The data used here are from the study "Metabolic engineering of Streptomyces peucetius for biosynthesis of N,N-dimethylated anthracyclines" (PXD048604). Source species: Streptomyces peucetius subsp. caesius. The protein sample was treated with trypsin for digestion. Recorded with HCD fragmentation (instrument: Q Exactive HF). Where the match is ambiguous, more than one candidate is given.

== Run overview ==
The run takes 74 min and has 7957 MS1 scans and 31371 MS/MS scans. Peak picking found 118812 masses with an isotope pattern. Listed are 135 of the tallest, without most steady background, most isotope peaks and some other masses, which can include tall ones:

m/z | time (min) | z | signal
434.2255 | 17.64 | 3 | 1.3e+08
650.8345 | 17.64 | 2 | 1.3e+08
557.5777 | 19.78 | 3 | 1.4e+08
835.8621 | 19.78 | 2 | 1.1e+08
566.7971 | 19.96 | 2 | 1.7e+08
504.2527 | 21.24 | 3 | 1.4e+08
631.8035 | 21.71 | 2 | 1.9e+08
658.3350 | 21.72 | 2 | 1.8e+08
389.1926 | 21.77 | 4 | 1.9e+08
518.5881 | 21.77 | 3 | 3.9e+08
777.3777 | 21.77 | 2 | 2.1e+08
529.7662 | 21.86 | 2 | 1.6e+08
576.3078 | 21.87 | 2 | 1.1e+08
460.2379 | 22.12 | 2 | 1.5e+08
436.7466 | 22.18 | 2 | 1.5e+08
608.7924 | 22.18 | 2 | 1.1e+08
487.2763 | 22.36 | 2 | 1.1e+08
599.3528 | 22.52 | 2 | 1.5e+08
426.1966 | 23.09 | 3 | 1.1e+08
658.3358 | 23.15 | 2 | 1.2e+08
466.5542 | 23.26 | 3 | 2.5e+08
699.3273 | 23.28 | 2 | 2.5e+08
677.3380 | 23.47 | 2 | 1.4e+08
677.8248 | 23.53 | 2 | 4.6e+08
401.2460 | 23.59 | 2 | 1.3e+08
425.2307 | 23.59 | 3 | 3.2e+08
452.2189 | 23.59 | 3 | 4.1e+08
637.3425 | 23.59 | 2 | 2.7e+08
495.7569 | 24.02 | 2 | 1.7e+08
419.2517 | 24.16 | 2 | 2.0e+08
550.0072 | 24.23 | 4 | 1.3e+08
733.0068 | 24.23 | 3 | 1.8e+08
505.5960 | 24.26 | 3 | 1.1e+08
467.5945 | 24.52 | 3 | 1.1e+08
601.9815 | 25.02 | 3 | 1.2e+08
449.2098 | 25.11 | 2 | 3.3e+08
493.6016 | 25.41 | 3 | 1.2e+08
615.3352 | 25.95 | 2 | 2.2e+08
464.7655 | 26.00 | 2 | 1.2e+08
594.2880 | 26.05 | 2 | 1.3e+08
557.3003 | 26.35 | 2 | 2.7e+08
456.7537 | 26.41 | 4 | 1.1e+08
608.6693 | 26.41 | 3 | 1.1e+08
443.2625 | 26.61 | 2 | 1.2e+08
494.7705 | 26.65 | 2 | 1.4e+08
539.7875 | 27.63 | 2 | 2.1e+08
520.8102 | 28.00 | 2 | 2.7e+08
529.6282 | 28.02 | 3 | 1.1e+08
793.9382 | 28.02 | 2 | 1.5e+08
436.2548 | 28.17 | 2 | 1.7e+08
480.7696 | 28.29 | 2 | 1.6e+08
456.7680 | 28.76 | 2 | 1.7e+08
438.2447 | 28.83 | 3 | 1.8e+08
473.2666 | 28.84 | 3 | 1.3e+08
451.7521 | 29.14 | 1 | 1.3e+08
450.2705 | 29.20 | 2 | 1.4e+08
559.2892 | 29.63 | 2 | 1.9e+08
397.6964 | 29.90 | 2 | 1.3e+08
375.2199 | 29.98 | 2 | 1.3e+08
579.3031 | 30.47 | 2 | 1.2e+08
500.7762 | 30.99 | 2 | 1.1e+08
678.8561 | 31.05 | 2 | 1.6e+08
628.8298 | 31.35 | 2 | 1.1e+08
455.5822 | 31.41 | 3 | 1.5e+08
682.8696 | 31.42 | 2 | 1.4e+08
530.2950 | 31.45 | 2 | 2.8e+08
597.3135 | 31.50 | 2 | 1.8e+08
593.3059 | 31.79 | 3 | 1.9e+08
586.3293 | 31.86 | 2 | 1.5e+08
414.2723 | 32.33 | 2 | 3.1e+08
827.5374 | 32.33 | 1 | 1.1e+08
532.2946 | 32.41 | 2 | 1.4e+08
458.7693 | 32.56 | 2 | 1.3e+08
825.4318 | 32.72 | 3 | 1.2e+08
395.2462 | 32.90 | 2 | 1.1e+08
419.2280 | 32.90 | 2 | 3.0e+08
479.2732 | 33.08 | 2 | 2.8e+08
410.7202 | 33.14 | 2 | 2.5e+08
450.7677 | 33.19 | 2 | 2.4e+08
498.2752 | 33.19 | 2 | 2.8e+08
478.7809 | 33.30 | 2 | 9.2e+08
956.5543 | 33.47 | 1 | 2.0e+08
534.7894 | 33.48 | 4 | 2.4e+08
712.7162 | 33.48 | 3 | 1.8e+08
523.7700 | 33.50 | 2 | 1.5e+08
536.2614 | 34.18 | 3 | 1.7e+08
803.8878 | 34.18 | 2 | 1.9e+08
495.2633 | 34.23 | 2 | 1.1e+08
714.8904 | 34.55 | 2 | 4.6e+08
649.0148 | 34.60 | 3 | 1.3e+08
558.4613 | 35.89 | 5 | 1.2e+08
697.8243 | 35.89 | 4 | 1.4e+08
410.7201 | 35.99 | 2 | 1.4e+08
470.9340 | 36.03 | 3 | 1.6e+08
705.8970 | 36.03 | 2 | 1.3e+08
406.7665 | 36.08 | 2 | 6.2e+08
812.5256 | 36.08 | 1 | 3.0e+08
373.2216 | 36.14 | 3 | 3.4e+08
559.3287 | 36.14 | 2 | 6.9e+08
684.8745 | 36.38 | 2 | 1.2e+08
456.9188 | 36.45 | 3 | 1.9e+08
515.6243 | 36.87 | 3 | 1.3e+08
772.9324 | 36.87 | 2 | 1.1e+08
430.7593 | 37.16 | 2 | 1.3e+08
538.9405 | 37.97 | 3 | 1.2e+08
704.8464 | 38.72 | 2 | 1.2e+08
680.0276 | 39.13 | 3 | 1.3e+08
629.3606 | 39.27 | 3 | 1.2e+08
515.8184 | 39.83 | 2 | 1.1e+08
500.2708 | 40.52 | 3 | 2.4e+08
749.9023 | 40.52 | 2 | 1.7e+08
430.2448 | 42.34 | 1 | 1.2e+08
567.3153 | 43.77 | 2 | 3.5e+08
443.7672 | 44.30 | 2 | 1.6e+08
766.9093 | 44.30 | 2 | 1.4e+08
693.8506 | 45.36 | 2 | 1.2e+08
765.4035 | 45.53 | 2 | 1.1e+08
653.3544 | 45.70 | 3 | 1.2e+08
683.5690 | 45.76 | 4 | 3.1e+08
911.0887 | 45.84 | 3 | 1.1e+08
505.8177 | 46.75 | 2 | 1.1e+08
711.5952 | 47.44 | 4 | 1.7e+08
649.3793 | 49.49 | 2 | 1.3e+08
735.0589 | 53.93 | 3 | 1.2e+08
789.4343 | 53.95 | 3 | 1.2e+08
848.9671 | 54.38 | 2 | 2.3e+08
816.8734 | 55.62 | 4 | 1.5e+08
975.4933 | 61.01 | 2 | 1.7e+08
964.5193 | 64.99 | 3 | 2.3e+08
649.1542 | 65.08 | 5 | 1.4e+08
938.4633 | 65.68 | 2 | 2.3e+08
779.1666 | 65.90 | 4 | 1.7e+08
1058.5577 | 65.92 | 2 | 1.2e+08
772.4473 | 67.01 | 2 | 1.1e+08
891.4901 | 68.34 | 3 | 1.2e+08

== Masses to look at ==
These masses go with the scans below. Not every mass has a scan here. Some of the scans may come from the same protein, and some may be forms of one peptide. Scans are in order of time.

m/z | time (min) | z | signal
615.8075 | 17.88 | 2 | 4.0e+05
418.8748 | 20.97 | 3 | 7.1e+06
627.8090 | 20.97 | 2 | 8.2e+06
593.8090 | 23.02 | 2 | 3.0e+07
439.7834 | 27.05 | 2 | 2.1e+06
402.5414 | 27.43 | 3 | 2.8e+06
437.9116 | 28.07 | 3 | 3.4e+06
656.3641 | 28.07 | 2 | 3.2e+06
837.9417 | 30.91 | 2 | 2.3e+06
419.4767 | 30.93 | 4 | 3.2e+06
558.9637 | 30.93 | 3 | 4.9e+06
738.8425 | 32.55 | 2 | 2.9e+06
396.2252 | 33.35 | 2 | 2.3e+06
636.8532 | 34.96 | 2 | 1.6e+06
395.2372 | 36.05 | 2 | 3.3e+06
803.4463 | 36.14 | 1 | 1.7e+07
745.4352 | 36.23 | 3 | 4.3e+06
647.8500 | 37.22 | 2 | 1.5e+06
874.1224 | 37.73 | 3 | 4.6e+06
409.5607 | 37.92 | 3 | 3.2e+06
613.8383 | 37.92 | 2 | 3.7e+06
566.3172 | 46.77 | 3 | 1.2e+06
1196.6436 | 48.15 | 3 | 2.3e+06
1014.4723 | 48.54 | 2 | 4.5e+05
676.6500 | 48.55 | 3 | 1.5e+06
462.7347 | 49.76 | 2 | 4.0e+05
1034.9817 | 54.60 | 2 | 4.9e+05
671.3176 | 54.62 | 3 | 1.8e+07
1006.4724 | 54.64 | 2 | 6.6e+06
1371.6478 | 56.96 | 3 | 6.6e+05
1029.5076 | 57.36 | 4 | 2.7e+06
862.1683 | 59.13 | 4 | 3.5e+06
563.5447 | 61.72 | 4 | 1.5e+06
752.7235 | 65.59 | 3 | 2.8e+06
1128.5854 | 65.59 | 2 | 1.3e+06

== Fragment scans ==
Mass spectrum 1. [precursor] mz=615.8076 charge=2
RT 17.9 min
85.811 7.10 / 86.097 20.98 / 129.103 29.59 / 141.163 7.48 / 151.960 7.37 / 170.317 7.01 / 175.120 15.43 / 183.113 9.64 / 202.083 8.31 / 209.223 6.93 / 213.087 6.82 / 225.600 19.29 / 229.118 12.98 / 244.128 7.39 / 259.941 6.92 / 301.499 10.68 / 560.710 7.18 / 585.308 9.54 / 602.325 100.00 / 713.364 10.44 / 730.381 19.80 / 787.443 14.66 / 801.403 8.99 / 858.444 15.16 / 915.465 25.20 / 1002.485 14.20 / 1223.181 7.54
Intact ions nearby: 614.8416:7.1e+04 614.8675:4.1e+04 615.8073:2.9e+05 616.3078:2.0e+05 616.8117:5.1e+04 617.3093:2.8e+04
Peptide matches:
* LDSGGAQPSTAAR 0.99
Fragment ions: 86.097 [Imm-L/I], 175.120 [y(1)], 202.083 [int(SGG)], 229.118 [b(2)], 244.128 [int(TAA)], 602.325 [y(6)], 713.364 [y(7)-NH3], 730.381 [y(7)], 858.444 [y(9)], 915.465 [y(10)]

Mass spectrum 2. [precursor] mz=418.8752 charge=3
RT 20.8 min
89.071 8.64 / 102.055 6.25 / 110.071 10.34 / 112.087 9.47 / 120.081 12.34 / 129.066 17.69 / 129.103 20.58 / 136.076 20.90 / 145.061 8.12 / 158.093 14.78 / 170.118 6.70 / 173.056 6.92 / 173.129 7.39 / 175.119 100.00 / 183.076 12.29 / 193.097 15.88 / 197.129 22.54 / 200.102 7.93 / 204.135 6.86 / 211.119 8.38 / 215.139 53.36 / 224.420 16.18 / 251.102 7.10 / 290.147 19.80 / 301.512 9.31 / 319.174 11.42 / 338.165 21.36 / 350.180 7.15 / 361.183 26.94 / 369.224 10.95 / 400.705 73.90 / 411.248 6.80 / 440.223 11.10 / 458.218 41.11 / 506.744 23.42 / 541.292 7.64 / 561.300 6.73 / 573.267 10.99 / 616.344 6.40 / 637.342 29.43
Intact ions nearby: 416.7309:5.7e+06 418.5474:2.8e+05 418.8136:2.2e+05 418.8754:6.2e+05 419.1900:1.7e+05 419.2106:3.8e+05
Peptide matches:
* EIPDARPDGER 0.99
Fragment ions: 102.055 [a(1)], 112.087 [Imm-R-NH3], 145.061 [int(DG-CO)], 158.093 [y(1)-NH3], 173.056 [int(DG)], 175.119 [y(1)], 215.139 [a(2)], 338.165 [y(9) 3+], 361.183 [y(3)], 400.705 [y(7) 2+], 440.223 [int(PDAR)], 458.218 [y(8) 2+], 506.744 [y(9) 2+], 573.267 [y(5)]

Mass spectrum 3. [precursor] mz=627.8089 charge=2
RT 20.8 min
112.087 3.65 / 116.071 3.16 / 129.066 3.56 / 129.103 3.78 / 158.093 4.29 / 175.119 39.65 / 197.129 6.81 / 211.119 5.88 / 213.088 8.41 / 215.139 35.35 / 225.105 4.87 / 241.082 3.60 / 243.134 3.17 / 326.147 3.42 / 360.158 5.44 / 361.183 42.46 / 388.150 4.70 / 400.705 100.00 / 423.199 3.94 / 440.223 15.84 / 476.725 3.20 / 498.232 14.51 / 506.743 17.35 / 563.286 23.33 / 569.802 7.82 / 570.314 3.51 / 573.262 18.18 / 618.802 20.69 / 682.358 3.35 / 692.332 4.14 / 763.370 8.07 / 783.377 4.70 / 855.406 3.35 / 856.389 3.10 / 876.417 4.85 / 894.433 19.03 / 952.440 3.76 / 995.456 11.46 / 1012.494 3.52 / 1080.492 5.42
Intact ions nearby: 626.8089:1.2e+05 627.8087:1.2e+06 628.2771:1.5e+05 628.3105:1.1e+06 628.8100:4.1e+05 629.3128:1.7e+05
Same neutral mass as scan 2, in a different charge state and at about the same time. The peaks in common include scan 2's y(1), y(3), y(5), y(7) 2+ and y(9) 2+.
Peptide matches:
* EIPDARPDGER 0.99
Fragment ions: 112.087 [Imm-R-NH3], 158.093 [y(1)-NH3], 175.119 [y(1)], 213.088 [int(PD)], 215.139 [a(2)], 243.134 [b(2)], 361.183 [y(3)], 400.705 [y(7) 2+], 440.223 [int(PDAR)], 498.232 [y(9)-NH3 2+], 506.743 [y(9) 2+], 563.286 [y(10) 2+], 573.262 [y(5)], 618.802 [precursor-H2O 2+], 682.358 [b(6)], 783.377 [y(7)-NH3], 876.417 [b(8)-H2O], 894.433 [b(8)], 995.456 [y(9)-NH3], 1080.492 [b(10)]

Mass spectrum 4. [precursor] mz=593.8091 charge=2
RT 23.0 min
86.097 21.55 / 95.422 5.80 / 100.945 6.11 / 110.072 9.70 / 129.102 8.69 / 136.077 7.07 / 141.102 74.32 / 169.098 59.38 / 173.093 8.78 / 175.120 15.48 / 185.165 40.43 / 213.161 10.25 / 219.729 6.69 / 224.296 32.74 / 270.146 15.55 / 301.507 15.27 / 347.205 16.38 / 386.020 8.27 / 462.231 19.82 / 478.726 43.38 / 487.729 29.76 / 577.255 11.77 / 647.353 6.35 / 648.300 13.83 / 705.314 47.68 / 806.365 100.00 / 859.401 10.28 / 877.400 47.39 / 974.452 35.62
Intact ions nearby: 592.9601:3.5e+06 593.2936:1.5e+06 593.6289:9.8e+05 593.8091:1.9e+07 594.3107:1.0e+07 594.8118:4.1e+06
Peptide matches:
* LVPATGADDTAR 0.99
Fragment ions: 86.097 [Imm-L/I], 141.102 [int(PA-CO)], 169.098 [int(PA)], 173.093 [int(AT)], 175.120 [y(1)], 185.165 [a(2)], 213.161 [b(2)], 270.146 [int(PAT)], 347.205 [y(3)], 462.231 [y(4)], 478.726 [y(10)-H2O 2+], 487.729 [y(10) 2+], 577.255 [y(5)], 648.300 [y(6)], 705.314 [y(7)], 806.365 [y(8)], 859.401 [y(9)-H2O], 877.400 [y(9)], 974.452 [y(10)]

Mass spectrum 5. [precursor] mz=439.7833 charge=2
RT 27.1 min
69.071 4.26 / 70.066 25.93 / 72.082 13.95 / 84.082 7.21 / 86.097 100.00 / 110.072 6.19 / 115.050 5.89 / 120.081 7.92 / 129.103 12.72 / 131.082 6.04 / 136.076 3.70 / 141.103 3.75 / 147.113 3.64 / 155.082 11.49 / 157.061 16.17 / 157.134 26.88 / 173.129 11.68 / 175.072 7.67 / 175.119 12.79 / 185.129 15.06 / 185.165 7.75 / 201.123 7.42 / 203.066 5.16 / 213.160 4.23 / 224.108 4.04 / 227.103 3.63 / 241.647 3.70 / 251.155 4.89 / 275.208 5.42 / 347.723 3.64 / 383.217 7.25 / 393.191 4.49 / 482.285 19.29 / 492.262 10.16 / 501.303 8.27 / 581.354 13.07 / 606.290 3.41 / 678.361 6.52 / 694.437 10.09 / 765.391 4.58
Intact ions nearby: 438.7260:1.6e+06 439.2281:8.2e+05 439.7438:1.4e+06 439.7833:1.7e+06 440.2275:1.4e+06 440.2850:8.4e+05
Peptide matches:
* AIIVVHAR 0.99
Fragment ions: 72.082 [Imm-V], 86.097 [Imm-L/I], 110.072 [Imm-H], 157.134 [a(2)], 175.119 [y(1)], 185.129 [b(2)], 185.165 [int(IV-CO)], 213.160 [int(IV)], 241.647 [y(4) 2+], 347.723 [y(6) 2+], 383.217 [y(3)], 482.285 [y(4)], 581.354 [y(5)], 694.437 [y(6)]

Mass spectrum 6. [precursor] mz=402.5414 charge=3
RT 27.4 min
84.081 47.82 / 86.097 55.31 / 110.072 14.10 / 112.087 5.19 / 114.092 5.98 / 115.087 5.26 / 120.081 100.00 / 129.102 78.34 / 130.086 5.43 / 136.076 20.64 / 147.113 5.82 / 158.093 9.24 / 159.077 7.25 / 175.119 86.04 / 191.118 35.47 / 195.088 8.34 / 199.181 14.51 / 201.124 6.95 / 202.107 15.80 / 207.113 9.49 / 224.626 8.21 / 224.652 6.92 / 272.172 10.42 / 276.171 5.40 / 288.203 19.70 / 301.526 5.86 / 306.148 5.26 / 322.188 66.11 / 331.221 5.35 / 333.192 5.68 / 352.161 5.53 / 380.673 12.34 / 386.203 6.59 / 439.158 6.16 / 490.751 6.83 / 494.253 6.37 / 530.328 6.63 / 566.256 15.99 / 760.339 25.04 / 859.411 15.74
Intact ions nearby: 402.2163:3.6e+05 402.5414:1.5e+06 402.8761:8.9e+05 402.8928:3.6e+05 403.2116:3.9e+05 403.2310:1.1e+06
Peptide matches:
* AFKVGHEDFR 0.99
Fragment ions: 84.081 [Imm-K-NH3], 110.072 [Imm-H], 112.087 [Imm-R-NH3], 120.081 [Imm-F], 158.093 [y(1)-NH3], 175.119 [y(1)], 191.118 [a(2)], 195.088 [int(GH)], 276.171 [int(FK)], 322.188 [y(2)], 352.161 [y(5) 2+], 380.673 [y(6) 2+], 439.158 [int(GHED)], 494.253 [y(8) 2+], 566.256 [y(4)], 760.339 [y(6)], 859.411 [y(7)]

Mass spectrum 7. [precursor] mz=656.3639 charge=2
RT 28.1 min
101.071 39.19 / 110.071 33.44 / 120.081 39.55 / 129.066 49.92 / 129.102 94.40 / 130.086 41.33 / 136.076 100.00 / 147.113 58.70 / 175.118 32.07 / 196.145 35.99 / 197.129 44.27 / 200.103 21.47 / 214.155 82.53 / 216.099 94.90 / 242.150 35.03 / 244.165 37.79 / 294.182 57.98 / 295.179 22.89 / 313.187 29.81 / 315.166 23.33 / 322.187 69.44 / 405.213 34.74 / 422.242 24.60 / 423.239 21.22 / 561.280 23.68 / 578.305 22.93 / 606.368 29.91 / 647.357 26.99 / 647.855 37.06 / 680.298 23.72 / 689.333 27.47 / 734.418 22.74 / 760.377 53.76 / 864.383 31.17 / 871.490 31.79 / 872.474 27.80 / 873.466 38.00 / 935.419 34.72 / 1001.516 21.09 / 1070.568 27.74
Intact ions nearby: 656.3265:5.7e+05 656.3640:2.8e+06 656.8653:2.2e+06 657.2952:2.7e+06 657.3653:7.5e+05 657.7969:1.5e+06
Peptide matches:
* QIAQHQAIQFK 0.99
Fragment ions: 101.071 [a(1)], 110.071 [Imm-H], 120.081 [Imm-F], 129.102 [y(1)-H2O], 130.086 [y(1)-NH3], 147.113 [y(1)], 200.103 [int(AQ)], 214.155 [a(2)], 242.150 [b(2)], 294.182 [y(2)], 295.179 [b(3)-H2O], 313.187 [b(3)], 405.213 [y(3)-NH3], 422.242 [y(3)], 423.239 [b(4)-H2O], 561.280 [b(5)-NH3], 578.305 [b(5)], 606.368 [y(5)], 647.357 [precursor-H2O 2+], 647.855 [precursor-NH3 2+], 689.333 [b(6)-NH3], 734.418 [y(6)], 760.377 [b(7)-NH3], 871.490 [y(7)], 872.474 [b(8)-H2O], 873.466 [b(8)-NH3], 1001.516 [b(9)-NH3], 1070.568 [y(9)]

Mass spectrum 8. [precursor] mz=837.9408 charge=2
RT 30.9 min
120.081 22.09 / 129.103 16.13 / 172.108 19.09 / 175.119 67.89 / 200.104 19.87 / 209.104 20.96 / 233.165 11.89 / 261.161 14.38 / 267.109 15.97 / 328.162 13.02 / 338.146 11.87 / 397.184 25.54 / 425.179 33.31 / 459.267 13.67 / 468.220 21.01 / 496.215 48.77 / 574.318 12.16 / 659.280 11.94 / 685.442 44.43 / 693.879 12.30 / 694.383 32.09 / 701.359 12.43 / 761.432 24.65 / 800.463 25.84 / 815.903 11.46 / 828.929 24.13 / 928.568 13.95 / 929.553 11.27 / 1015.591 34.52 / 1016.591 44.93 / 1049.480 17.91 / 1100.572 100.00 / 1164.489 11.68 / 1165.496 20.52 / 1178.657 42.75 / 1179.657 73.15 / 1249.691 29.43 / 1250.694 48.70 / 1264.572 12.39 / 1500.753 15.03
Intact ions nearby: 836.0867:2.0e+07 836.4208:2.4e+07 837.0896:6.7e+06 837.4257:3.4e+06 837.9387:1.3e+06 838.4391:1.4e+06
Peptide matches:
* SAEHAYSKDGGLAVLR as its M+1 isotope 0.90
Fragment ions: 175.119 [y(1)], 338.146 [int(AEH)], 397.184 [a(4)], 425.179 [b(4)], 468.220 [a(5)], 496.215 [b(5)], 659.280 [b(6)], 685.442 [y(7)], 693.879 [y(13) 2+], 694.383 [y(13) 2+ isotope], 800.463 [y(8)], 828.929 [precursor-NH3 2+], 928.568 [y(9)], 1015.591 [y(10)], 1016.591 [y(10) isotope], 1178.657 [y(11)], 1179.657 [y(11) isotope], 1249.691 [y(12)], 1250.694 [y(12) isotope]

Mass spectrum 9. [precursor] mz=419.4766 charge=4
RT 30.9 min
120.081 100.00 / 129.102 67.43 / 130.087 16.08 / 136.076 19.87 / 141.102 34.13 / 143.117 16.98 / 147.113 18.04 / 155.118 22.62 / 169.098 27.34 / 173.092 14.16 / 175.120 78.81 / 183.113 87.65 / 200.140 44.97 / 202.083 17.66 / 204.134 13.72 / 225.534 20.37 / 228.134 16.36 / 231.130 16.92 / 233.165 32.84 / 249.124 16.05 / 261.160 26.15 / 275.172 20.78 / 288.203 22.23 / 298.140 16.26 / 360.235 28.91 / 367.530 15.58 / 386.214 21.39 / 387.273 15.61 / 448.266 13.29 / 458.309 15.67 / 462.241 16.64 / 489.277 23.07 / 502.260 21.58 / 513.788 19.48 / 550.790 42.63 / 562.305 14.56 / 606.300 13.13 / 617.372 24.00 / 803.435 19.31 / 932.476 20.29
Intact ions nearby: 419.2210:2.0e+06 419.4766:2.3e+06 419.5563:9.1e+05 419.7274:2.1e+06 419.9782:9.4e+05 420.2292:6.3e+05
Peptide matches:
* FLNSLPAEADKEGKR 0.99
Fragment ions: 120.081 [Imm-F], 141.102 [int(PA-CO)], 169.098 [int(PA)], 175.120 [y(1)], 200.140 [int(LN-CO)], 202.083 [int(NS)], 228.134 [int(LN)], 233.165 [a(2)], 261.160 [b(2)], 298.140 [int(PAE)], 360.235 [y(3)], 367.530 [y(10) 3+], 462.241 [b(4)], 489.277 [y(4)], 502.260 [y(9) 2+], 550.790 [y(10) 2+], 617.372 [y(5)], 803.435 [y(7)], 932.476 [y(8)]

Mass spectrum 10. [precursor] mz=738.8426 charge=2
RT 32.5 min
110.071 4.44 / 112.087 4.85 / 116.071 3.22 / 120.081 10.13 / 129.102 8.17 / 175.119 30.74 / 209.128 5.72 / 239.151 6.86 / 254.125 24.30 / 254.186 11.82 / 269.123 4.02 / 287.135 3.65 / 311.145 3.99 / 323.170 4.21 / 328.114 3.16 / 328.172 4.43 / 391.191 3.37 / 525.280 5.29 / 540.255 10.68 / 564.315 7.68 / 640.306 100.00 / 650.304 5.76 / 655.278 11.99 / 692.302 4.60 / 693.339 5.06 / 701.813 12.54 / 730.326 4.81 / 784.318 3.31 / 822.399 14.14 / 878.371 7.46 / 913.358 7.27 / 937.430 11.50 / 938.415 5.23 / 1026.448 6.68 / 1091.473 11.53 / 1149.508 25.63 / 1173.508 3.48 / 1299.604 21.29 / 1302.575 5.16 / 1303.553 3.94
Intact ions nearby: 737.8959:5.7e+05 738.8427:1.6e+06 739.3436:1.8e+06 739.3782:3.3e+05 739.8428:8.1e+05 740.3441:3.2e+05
Peptide matches:
* (cam)-NRPDDEELFER 0.60
Fragment ions: 112.087 [Imm-R-NH3], 120.081 [Imm-F], 175.119 [y(1)], 287.135 [y(2)-NH3], 311.145 [b(2)-NH3], 328.114 [int(PDD)], 328.172 [b(2)], 540.255 [b(4)], 564.315 [y(4)], 655.278 [b(5)], 730.326 [precursor-NH3 2+], 784.318 [b(6)], 822.399 [y(6)], 913.358 [b(7)], 937.430 [y(7)], 1026.448 [b(8)], 1149.508 [y(9)], 1173.508 [b(9)], 1302.575 [b(10)]

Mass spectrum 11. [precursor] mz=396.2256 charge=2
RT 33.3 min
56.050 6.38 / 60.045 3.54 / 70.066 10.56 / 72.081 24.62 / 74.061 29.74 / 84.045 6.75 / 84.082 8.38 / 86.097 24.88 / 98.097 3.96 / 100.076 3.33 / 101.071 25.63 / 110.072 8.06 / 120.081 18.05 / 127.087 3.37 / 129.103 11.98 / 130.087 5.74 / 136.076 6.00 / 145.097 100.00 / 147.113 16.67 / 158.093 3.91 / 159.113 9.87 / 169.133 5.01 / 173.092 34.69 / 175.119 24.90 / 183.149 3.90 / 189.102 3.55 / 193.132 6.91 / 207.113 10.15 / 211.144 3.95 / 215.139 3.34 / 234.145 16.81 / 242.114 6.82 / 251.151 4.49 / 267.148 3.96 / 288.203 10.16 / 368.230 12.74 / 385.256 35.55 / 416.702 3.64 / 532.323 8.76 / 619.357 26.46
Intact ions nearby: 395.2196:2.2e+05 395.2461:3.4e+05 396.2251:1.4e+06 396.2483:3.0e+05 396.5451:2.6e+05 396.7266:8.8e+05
Peptide matches:
* TASFPLR 0.99
Fragment ions: 60.045 [Imm-S], 70.066 [Imm-P], 74.061 [a(1)], 86.097 [Imm-L/I], 120.081 [Imm-F], 145.097 [a(2)], 158.093 [y(1)-NH3], 173.092 [b(2)], 175.119 [y(1)], 183.149 [int(PL-CO)], 211.144 [int(PL)], 242.114 [b(3)-H2O], 288.203 [y(2)], 368.230 [y(3)-NH3], 385.256 [y(3)], 532.323 [y(4)], 619.357 [y(5)]

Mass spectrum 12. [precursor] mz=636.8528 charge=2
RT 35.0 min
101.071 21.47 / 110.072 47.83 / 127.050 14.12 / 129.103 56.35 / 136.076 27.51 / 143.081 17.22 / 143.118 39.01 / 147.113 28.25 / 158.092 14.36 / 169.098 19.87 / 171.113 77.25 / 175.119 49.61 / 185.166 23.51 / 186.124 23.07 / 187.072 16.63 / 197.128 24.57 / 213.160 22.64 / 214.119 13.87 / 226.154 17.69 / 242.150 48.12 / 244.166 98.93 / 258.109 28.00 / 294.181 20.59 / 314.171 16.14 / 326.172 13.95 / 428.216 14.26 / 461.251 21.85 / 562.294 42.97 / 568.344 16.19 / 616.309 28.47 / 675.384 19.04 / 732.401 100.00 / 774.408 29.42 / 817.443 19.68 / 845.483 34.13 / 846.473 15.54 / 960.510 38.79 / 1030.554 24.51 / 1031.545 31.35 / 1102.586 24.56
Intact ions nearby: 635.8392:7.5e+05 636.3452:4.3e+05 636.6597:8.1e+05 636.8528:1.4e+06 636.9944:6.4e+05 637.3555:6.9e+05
Peptide matches:
* VAAADLGITAGGTR 0.99
Fragment ions: 143.081 [int(AA)], 143.118 [a(2)], 158.092 [y(1)-NH3], 171.113 [b(2)], 175.119 [y(1)], 187.072 [int(AD)], 214.119 [int(AAA)], 242.150 [b(3)], 258.109 [int(AAD)], 428.216 [b(5)], 461.251 [y(5)], 562.294 [y(6)], 675.384 [y(7)], 732.401 [y(8)], 845.483 [y(9)], 960.510 [y(10)], 1031.545 [y(11)], 1102.586 [y(12)]

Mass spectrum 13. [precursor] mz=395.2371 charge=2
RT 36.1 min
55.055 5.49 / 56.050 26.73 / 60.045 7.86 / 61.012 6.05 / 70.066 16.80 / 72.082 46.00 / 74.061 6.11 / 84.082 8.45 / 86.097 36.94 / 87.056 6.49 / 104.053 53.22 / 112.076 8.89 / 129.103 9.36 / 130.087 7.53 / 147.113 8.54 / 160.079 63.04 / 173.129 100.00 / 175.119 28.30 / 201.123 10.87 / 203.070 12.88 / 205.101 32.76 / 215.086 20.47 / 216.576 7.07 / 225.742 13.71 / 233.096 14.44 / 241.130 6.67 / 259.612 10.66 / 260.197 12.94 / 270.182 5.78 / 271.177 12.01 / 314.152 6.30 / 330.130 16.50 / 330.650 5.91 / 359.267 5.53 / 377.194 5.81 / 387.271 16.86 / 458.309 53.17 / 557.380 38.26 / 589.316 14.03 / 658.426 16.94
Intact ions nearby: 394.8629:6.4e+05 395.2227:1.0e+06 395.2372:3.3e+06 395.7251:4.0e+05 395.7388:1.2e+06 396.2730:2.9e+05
Peptide matches:
* MTVAVLR 0.99
Fragment ions: 72.082 [Imm-V], 74.061 [Imm-T], 86.097 [Imm-L/I], 104.053 [Imm-M], 173.129 [int(TV-CO)], 175.119 [y(1)], 201.123 [int(TV)], 205.101 [a(2)], 215.086 [b(2)-H2O], 233.096 [b(2)], 270.182 [int(VAV)], 271.177 [y(2)-NH3], 314.152 [b(3)-H2O], 387.271 [y(3)], 458.309 [y(4)], 557.380 [y(5)], 658.426 [y(6)]

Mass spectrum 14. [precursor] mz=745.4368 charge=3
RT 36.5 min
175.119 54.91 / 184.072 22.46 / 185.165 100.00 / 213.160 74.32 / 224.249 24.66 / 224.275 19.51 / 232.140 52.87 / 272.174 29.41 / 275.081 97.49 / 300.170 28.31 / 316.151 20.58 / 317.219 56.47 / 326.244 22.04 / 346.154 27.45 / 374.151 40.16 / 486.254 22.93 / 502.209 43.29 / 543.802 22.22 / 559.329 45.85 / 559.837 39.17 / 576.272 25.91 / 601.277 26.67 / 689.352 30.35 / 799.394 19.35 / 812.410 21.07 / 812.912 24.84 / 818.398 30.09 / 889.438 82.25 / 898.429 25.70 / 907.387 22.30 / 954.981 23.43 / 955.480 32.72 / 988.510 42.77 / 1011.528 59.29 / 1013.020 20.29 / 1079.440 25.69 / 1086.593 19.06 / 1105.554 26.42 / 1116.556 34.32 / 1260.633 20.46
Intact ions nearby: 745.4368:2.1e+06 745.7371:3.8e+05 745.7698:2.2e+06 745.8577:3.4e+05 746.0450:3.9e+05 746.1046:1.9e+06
Peptide matches: no reliable match

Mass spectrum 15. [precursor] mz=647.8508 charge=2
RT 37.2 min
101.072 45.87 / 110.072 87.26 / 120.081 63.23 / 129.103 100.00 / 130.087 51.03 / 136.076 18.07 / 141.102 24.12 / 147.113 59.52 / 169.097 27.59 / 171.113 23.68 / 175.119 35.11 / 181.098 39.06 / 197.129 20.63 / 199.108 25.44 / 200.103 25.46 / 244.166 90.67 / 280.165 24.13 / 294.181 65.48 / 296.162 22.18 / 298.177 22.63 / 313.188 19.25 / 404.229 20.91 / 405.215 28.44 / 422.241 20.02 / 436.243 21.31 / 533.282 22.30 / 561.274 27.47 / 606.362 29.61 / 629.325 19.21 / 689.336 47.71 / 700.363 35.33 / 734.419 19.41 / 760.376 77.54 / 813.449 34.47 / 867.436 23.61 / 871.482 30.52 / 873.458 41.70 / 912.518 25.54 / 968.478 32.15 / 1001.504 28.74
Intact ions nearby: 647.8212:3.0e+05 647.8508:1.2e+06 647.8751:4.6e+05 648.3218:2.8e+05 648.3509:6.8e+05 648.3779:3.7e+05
Against scan 7, this peptide measures about 17.03 Da lighter. The peaks in common include scan 7's y(1), y(2), y(3), y(5), y(6) and y(7). Shifted by that mass: that scan's b(3) to 296.162, b(5) to 561.274.
Peptide matches:
* (pyro)-QIAQHQAIQFK 0.99
Fragment ions: 101.072 [Imm-Q], 110.072 [Imm-H], 120.081 [Imm-F], 129.103 [y(1)-H2O], 130.087 [y(1)-NH3], 147.113 [y(1)], 197.129 [a(2)], 200.103 [int(AQ)], 294.181 [y(2)], 296.162 [b(3)], 313.188 [int(IAQ)], 404.229 [y(3)-H2O], 405.215 [y(3)-NH3], 422.241 [y(3)], 436.243 [y(7) 2+], 533.282 [a(5)], 561.274 [b(5)], 606.362 [y(5)], 689.336 [b(6)], 734.419 [y(6)], 760.376 [b(7)], 871.482 [y(7)], 873.458 [b(8)]

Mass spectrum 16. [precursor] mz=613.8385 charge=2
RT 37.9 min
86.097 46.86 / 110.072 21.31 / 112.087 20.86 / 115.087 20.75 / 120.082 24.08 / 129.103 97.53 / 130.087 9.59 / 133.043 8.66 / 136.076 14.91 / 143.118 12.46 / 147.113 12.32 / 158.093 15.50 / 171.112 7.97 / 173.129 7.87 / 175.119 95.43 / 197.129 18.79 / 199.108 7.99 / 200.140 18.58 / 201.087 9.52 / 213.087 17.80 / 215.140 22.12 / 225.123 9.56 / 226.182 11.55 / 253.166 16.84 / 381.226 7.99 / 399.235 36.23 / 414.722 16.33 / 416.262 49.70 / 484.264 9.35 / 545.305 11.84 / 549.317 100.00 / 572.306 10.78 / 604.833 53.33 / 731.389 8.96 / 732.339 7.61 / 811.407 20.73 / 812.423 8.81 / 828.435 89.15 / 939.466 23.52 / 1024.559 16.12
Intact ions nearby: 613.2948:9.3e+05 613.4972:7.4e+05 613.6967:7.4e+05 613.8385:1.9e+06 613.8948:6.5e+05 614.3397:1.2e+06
Peptide matches:
* ELRPWEAGIR 0.99
Fragment ions: 86.097 [Imm-L/I], 112.087 [Imm-R-NH3], 143.118 [int(GI-CO)], 158.093 [y(1)-NH3], 171.112 [int(GI)], 175.119 [y(1)], 201.087 [int(EA)], 215.140 [a(2)], 225.123 [b(2)-H2O], 381.226 [b(3)-H2O], 399.235 [b(3)], 414.722 [y(7) 2+], 416.262 [y(4)], 484.264 [y(8)-NH3 2+], 545.305 [y(5)], 549.317 [y(9) 2+], 604.833 [precursor-H2O 2+], 731.389 [y(6)], 811.407 [b(6)], 828.435 [y(7)], 939.466 [b(8)]

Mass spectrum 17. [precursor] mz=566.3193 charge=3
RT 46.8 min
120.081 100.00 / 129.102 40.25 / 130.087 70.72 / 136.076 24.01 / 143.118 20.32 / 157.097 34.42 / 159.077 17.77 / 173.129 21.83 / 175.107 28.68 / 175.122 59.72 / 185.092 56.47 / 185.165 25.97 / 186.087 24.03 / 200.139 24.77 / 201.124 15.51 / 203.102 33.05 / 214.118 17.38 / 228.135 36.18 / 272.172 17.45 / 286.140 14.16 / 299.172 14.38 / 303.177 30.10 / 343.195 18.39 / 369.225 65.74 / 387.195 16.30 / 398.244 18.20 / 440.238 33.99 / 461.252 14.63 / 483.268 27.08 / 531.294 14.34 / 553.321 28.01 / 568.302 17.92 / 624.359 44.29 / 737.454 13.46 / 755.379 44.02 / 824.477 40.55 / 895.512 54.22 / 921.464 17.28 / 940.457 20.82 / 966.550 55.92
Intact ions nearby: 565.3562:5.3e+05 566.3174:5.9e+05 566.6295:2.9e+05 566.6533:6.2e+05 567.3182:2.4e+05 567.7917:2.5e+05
Peptide matches:
* TTTTVNLAASLALHGAR 0.99
Fragment ions: 159.077 [int(AS)], 173.129 [int(TV-CO)], 175.107 [a(2)], 175.122 [y(1)], 185.092 [b(2)-H2O], 200.139 [int(NL-CO)], 201.124 [int(TV)], 203.102 [b(2)], 214.118 [int(VN)], 228.135 [int(NL)], 286.140 [b(3)-H2O], 299.172 [int(NLA)], 303.177 [y(3)], 369.225 [y(7) 2+], 440.238 [y(4)], 553.321 [y(5)], 624.359 [y(6)], 824.477 [y(8)], 895.512 [y(9)], 966.550 [y(10)]

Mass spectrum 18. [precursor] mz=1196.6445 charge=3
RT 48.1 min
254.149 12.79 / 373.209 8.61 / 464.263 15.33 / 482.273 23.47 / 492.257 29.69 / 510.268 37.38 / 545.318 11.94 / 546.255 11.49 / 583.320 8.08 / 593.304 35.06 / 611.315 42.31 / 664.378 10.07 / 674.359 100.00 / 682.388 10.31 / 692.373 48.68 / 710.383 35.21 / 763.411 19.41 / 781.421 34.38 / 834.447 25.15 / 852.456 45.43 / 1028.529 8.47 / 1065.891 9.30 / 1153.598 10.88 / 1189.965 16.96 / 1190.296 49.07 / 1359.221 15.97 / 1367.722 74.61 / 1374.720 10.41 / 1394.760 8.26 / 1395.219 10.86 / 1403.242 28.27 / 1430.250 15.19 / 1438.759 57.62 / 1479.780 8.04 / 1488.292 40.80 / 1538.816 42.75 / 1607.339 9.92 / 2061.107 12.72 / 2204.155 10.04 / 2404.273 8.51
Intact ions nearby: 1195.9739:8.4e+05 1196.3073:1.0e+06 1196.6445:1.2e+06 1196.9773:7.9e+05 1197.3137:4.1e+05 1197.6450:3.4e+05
Peptide matches: not identified

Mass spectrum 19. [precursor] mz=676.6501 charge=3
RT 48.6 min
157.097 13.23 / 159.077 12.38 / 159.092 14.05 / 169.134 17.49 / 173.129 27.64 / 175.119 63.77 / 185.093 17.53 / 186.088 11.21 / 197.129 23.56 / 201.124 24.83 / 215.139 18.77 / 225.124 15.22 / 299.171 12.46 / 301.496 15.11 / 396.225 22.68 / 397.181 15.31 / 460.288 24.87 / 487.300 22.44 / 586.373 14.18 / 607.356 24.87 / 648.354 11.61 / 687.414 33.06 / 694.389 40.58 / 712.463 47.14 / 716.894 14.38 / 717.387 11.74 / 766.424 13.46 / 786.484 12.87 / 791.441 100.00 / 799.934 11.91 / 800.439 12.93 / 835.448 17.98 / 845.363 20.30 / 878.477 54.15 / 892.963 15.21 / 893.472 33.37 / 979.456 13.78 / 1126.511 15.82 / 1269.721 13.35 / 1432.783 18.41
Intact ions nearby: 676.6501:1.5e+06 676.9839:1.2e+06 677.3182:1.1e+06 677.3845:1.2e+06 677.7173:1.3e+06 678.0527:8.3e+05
Peptide matches:
* GTTHWFDM(ox)GTSPSFTAIR 0.99
Fragment ions: 157.097 [int(SP-CO)], 159.077 [b(2)], 159.092 [Imm-W], 175.119 [y(1)], 185.093 [int(SP)], 396.225 [y(7) 2+], 397.181 [b(4)], 460.288 [y(4)], 607.356 [y(5)], 694.389 [y(6)], 791.441 [y(7)], 845.363 [b(7)], 878.477 [y(8)]

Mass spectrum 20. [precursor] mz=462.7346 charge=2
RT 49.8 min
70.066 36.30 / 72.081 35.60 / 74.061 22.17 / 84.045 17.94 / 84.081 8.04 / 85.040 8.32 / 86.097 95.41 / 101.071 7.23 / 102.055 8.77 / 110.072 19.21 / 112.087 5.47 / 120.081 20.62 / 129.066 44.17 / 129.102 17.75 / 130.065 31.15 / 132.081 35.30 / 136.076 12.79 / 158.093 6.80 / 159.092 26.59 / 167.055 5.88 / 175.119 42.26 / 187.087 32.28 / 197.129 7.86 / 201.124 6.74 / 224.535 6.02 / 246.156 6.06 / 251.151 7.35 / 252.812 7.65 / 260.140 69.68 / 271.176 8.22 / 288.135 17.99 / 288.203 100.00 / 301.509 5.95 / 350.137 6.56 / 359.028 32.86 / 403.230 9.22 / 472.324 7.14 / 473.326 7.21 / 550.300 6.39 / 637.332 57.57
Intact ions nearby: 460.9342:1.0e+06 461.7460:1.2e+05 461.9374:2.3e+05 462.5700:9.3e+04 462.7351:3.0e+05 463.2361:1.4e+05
Peptide matches: unknown

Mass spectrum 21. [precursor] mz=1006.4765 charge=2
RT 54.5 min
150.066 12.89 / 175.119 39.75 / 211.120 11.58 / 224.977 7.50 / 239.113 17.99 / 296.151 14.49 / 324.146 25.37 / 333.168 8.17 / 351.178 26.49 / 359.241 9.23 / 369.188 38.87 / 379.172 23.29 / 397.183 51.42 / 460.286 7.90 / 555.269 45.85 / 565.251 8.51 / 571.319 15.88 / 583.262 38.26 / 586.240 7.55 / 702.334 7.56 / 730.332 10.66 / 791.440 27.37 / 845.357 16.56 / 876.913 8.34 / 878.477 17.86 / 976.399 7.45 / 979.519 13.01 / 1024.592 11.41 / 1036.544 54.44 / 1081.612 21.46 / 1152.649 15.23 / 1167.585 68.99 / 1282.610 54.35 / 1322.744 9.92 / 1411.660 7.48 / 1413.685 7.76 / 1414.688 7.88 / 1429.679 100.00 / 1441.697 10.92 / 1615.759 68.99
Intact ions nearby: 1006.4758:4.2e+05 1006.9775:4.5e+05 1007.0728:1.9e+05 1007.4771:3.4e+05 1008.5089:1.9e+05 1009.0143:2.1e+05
Relative to scan 19, the neutral mass is about 15.99 Da lighter. The peaks in common include scan 19's b(4), b(7), y(1), y(4), y(7) and y(8).
Peptide matches:
* GTTHWFDMGTSPSFTAIR 0.99
Fragment ions: 175.119 [y(1)], 211.120 [int(TH-CO)], 239.113 [int(TH)], 296.151 [int(HW-CO)], 324.146 [int(HW)], 359.241 [y(3)], 369.188 [a(4)], 379.172 [b(4)-H2O], 397.183 [b(4)], 460.286 [y(4)], 555.269 [a(5)], 565.251 [b(5)-H2O], 583.262 [b(5)], 586.240 [int(HWFD)], 702.334 [a(6)], 730.332 [b(6)], 791.440 [y(7)], 845.357 [b(7)], 876.913 [y(15) 2+], 878.477 [y(8)], 976.399 [b(8)], 979.519 [y(9)], 1036.544 [y(10)], 1167.585 [y(11)], 1282.610 [y(12)], 1411.660 [y(13)-H2O], 1429.679 [y(13)], 1615.759 [y(14)]

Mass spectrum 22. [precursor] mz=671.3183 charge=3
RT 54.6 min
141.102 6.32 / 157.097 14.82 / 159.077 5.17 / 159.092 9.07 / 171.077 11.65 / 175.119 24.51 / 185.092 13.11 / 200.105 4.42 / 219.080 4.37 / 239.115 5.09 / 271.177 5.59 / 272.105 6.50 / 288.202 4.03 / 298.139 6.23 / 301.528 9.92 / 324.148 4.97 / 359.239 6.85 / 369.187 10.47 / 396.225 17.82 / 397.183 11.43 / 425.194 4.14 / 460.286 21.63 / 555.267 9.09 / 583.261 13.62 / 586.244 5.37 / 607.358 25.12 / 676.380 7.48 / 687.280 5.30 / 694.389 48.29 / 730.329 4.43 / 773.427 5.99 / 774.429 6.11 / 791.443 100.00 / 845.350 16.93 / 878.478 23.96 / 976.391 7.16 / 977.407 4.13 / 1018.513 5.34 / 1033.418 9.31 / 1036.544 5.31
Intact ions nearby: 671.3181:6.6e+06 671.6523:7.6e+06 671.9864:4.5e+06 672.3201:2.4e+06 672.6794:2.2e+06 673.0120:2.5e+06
The same neutral mass as scan 21, in a different charge state and at about the same time. Shared peaks include scan 21's b(7), b(8), y(1), y(3), y(4), y(7), y(8) and y(10).
Peptide matches:
* GTTHWFDMGTSPSFTAIR 0.99
Fragment ions: 157.097 [int(SP-CO)], 159.077 [b(2)], 159.092 [Imm-W], 175.119 [y(1)], 185.092 [int(SP)], 239.115 [int(TH)], 271.177 [y(2)-NH3], 288.202 [y(2)], 324.148 [int(HW)], 359.239 [y(3)], 369.187 [a(4)], 396.225 [y(7) 2+], 397.183 [b(4)], 425.194 [int(THW)], 460.286 [y(4)], 555.267 [a(5)], 583.261 [b(5)], 586.244 [int(HWFD)], 607.358 [y(5)], 676.380 [y(6)-H2O], 694.389 [y(6)], 730.329 [b(6)], 773.427 [y(7)-H2O], 774.429 [y(7)-NH3], 791.443 [y(7)], 845.350 [b(7)], 878.478 [y(8)], 976.391 [b(8)], 1033.418 [b(9)], 1036.544 [y(10)]

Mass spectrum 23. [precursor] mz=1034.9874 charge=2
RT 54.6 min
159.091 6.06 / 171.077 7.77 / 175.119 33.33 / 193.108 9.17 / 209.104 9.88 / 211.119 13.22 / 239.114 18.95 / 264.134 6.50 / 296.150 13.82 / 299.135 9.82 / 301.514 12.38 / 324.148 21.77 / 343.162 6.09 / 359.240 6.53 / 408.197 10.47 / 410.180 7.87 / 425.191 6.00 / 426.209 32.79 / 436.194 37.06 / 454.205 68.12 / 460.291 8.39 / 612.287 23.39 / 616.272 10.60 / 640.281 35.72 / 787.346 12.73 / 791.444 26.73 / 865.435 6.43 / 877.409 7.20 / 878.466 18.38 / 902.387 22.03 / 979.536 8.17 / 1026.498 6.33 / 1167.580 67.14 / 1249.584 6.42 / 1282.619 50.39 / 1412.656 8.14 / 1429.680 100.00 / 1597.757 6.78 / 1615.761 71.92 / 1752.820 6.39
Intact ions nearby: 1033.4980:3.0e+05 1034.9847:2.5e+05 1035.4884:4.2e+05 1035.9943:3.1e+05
Relative to scan 21, the neutral mass is about 57.02 Da heavier. Shared peaks include that scan's y(4), y(7), y(8), y(9), y(11), y(12), y(13) and y(14). Shifted by that mass: scan 21's b(4) to 454.205, b(5) to 640.281, b(6) to 787.346, b(7) to 902.387.
Peptide matches:
* (cam)-GTTHWFDMGTSPSFTAIR 0.75
Fragment ions: 159.091 [Imm-W], 175.119 [y(1)], 211.119 [int(TH-CO)], 239.114 [int(TH)], 296.150 [int(HW-CO)], 299.135 [b(3)-H2O], 324.148 [int(HW)], 343.162 [int(GTSP)], 359.240 [y(3)], 425.191 [int(THW)], 426.209 [a(4)], 436.194 [b(4)-H2O], 454.205 [b(4)], 460.291 [y(4)], 612.287 [a(5)], 640.281 [b(5)], 787.346 [b(6)], 791.444 [y(7)], 878.466 [y(8)], 902.387 [b(7)], 979.536 [y(9)], 1167.580 [y(11)], 1282.619 [y(12)], 1412.656 [y(13)-NH3], 1429.680 [y(13)], 1597.757 [y(14)-H2O], 1615.761 [y(14)], 1752.820 [y(15)]

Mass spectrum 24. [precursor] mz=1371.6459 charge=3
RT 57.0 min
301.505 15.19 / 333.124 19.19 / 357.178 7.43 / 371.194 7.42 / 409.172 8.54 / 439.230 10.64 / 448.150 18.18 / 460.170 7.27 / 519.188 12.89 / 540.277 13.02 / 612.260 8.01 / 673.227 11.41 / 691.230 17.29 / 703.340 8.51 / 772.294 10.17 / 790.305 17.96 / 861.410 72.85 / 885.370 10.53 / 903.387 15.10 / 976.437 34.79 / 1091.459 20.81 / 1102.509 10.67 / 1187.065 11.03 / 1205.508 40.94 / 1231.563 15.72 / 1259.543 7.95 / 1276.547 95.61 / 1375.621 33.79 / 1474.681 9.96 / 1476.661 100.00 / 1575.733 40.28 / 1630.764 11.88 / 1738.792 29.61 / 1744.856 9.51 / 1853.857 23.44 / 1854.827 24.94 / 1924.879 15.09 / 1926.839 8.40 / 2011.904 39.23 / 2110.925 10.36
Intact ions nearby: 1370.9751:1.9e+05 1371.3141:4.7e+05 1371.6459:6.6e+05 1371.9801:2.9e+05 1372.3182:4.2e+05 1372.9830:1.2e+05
Peptide matches:
* C(cam)AVDAGDVLKSEKDGVVQEVSADYVTTANDDGTYTTYR 0.90
Fragment ions: 357.178 [int(VQE)], 371.194 [int(DGVV)], 439.230 [y(3)], 540.277 [y(4)], 703.340 [y(5)], 861.410 [y(7)], 976.437 [y(8)], 1091.459 [y(9)], 1187.065 [b(23) 2+], 1205.508 [y(10)], 1276.547 [y(11)], 1926.839 [y(17)]

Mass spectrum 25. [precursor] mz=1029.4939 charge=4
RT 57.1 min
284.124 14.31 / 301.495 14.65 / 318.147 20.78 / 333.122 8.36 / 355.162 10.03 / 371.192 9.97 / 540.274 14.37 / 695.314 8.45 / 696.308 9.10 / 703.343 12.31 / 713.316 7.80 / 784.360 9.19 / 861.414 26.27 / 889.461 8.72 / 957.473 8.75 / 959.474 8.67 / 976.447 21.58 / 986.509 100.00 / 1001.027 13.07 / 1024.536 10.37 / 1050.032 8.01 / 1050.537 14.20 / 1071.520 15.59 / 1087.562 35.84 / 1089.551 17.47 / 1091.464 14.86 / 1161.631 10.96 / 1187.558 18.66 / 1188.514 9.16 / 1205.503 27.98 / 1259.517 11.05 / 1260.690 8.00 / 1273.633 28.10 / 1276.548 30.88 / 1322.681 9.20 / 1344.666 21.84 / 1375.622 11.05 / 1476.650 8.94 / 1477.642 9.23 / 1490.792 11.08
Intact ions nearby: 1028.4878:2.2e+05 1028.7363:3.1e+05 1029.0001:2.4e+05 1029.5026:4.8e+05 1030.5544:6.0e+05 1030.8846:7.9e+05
Peptide matches:
* C(cam)AVDAGDVLKSEKDGVVQEVSADYVTTANDDGTYTTYR as its M+2 isotope 0.55
Fragment ions: 371.192 [int(DGVV)], 540.274 [y(4)], 703.343 [y(5)], 861.414 [y(7)], 976.447 [y(8)], 1050.537 [b(20) 2+], 1071.520 [y(29) 3+], 1091.464 [y(9)], 1205.503 [y(10)], 1259.517 [y(11)-NH3], 1276.548 [y(11)]

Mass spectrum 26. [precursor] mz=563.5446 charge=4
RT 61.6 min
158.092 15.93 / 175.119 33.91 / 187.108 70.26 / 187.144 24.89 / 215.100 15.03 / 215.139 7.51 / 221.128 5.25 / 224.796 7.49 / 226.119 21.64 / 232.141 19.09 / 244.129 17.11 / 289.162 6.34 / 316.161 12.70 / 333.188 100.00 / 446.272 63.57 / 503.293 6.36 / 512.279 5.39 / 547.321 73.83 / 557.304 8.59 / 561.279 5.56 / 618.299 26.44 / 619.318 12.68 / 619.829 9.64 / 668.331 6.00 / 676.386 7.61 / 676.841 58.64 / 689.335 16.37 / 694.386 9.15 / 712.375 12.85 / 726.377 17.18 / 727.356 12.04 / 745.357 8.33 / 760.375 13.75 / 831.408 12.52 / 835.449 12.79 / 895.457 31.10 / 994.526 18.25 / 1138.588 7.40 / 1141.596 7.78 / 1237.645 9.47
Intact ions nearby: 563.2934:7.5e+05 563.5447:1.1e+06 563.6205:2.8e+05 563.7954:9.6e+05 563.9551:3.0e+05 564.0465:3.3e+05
Peptide matches:
* GATAPAYPGLTDSARQFTLTGR 0.90
Fragment ions: 158.092 [y(1)-NH3], 175.119 [y(1)], 187.144 [int(LT-CO)], 215.139 [int(LT)], 226.119 [int(ATA-H2O)], 232.141 [y(2)], 244.129 [int(ATA)], 316.161 [y(3)-NH3], 333.188 [y(3)], 446.272 [y(4)], 547.321 [y(5)], 668.331 [y(12)-NH3 2+], 694.386 [y(6)]
Probable co-eluting peptide: C(cam)LGALETLAAAGAWER, 3+, precursor 563.62. Ions: 561.279 [y(4)], 618.299 [y(5)], 689.335 [y(6)], 745.357 [b(7)], 760.375 [y(7)], 831.408 [y(8)]

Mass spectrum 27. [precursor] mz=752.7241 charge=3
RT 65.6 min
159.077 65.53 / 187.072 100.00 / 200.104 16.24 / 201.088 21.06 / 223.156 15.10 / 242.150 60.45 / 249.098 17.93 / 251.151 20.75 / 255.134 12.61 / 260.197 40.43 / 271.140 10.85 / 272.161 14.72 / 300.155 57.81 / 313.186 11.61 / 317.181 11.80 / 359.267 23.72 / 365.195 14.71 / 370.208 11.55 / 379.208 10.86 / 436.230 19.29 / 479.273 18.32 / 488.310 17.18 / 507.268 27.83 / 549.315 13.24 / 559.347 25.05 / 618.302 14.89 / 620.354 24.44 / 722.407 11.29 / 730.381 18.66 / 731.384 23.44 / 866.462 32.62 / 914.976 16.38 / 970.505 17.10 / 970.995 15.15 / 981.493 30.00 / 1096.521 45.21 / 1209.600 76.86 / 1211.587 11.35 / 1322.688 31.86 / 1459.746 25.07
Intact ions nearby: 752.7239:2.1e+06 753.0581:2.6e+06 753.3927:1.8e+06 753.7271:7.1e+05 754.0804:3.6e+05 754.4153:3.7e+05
Peptide matches:
* DALQAAVQHIIDDGSYAEVLK 0.99
Fragment ions: 159.077 [a(2)], 187.072 [b(2)], 200.104 [int(QA)], 201.088 [int(AE)], 223.156 [int(HI-CO)], 242.150 [int(LQ)], 251.151 [int(HI)], 260.197 [y(2)], 271.140 [int(QAA)], 272.161 [a(3)], 300.155 [b(3)], 313.186 [int(ALQ)], 359.267 [y(3)], 365.195 [int(VQH)], 370.208 [int(QAAV)], 379.208 [int(QHI)], 436.230 [int(AVQH)], 488.310 [y(4)], 559.347 [y(5)], 722.407 [y(6)], 730.381 [y(13) 2+], 866.462 [y(8)], 914.976 [y(17) 2+], 970.505 [y(18)-NH3 2+], 981.493 [y(9)], 1096.521 [y(10)], 1209.600 [y(11)], 1322.688 [y(12)], 1459.746 [y(13)]

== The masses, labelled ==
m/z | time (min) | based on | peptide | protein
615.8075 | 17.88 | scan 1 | LDSGGAQPSTAAR | -
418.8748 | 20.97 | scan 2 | EIPDARPDGER | -
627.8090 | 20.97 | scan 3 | EIPDARPDGER | -
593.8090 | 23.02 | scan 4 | LVPATGADDTAR | -
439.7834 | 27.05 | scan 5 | AIIVVHAR | -
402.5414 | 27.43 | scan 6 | AFKVGHEDFR | -
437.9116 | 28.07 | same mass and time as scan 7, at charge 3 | QIAQHQAIQFK | -
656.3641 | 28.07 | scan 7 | QIAQHQAIQFK | -
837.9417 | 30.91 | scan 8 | SAEHAYSKDGGLAVLR as its M+1 isotope | ilvD
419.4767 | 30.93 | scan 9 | FLNSLPAEADKEGKR | -
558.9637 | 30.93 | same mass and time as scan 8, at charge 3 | SAEHAYSKDGGLAVLR as its M+1 isotope | ilvD
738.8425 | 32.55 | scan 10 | (cam)-NRPDDEELFER (uncertain) | -
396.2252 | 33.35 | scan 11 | TASFPLR | -
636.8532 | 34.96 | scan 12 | VAAADLGITAGGTR | -
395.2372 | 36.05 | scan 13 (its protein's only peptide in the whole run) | MTVAVLR | PPA1309 family protein (A0ABY6IBA4) (rests on one peptide)
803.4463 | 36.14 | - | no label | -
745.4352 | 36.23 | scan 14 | no label | -
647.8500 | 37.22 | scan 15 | (pyro)-QIAQHQAIQFK | -
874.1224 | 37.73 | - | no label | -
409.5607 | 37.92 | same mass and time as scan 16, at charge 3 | ELRPWEAGIR | -
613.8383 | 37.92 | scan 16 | ELRPWEAGIR | -
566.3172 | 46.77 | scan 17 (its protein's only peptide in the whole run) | TTTTVNLAASLALHGAR | ParA family protein (A0ABY6IHT5) (rests on one peptide)
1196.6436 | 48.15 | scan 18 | no label | -
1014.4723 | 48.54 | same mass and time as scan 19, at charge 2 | GTTHWFDM(ox)GTSPSFTAIR | -
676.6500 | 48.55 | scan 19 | GTTHWFDM(ox)GTSPSFTAIR | -
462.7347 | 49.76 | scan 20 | no label | -
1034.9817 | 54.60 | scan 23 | (cam)-GTTHWFDMGTSPSFTAIR (uncertain) | -
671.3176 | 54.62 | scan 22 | GTTHWFDMGTSPSFTAIR | -
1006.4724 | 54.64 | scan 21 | GTTHWFDMGTSPSFTAIR | -
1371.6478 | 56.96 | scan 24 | C(cam)AVDAGDVLKSEKDGVVQEVSADYVTTANDDGTYTTYR | -
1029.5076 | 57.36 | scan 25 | C(cam)AVDAGDVLKSEKDGVVQEVSADYVTTANDDGTYTTYR as its M+2 isotope (uncertain) | -
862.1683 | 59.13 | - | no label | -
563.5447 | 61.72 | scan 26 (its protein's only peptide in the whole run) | GATAPAYPGLTDSARQFTLTGR | Alpha/beta fold hydrolase (A0ABY6I873) (rests on one peptide)
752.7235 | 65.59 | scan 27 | DALQAAVQHIIDDGSYAEVLK | -
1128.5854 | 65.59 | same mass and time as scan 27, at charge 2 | DALQAAVQHIIDDGSYAEVLK | -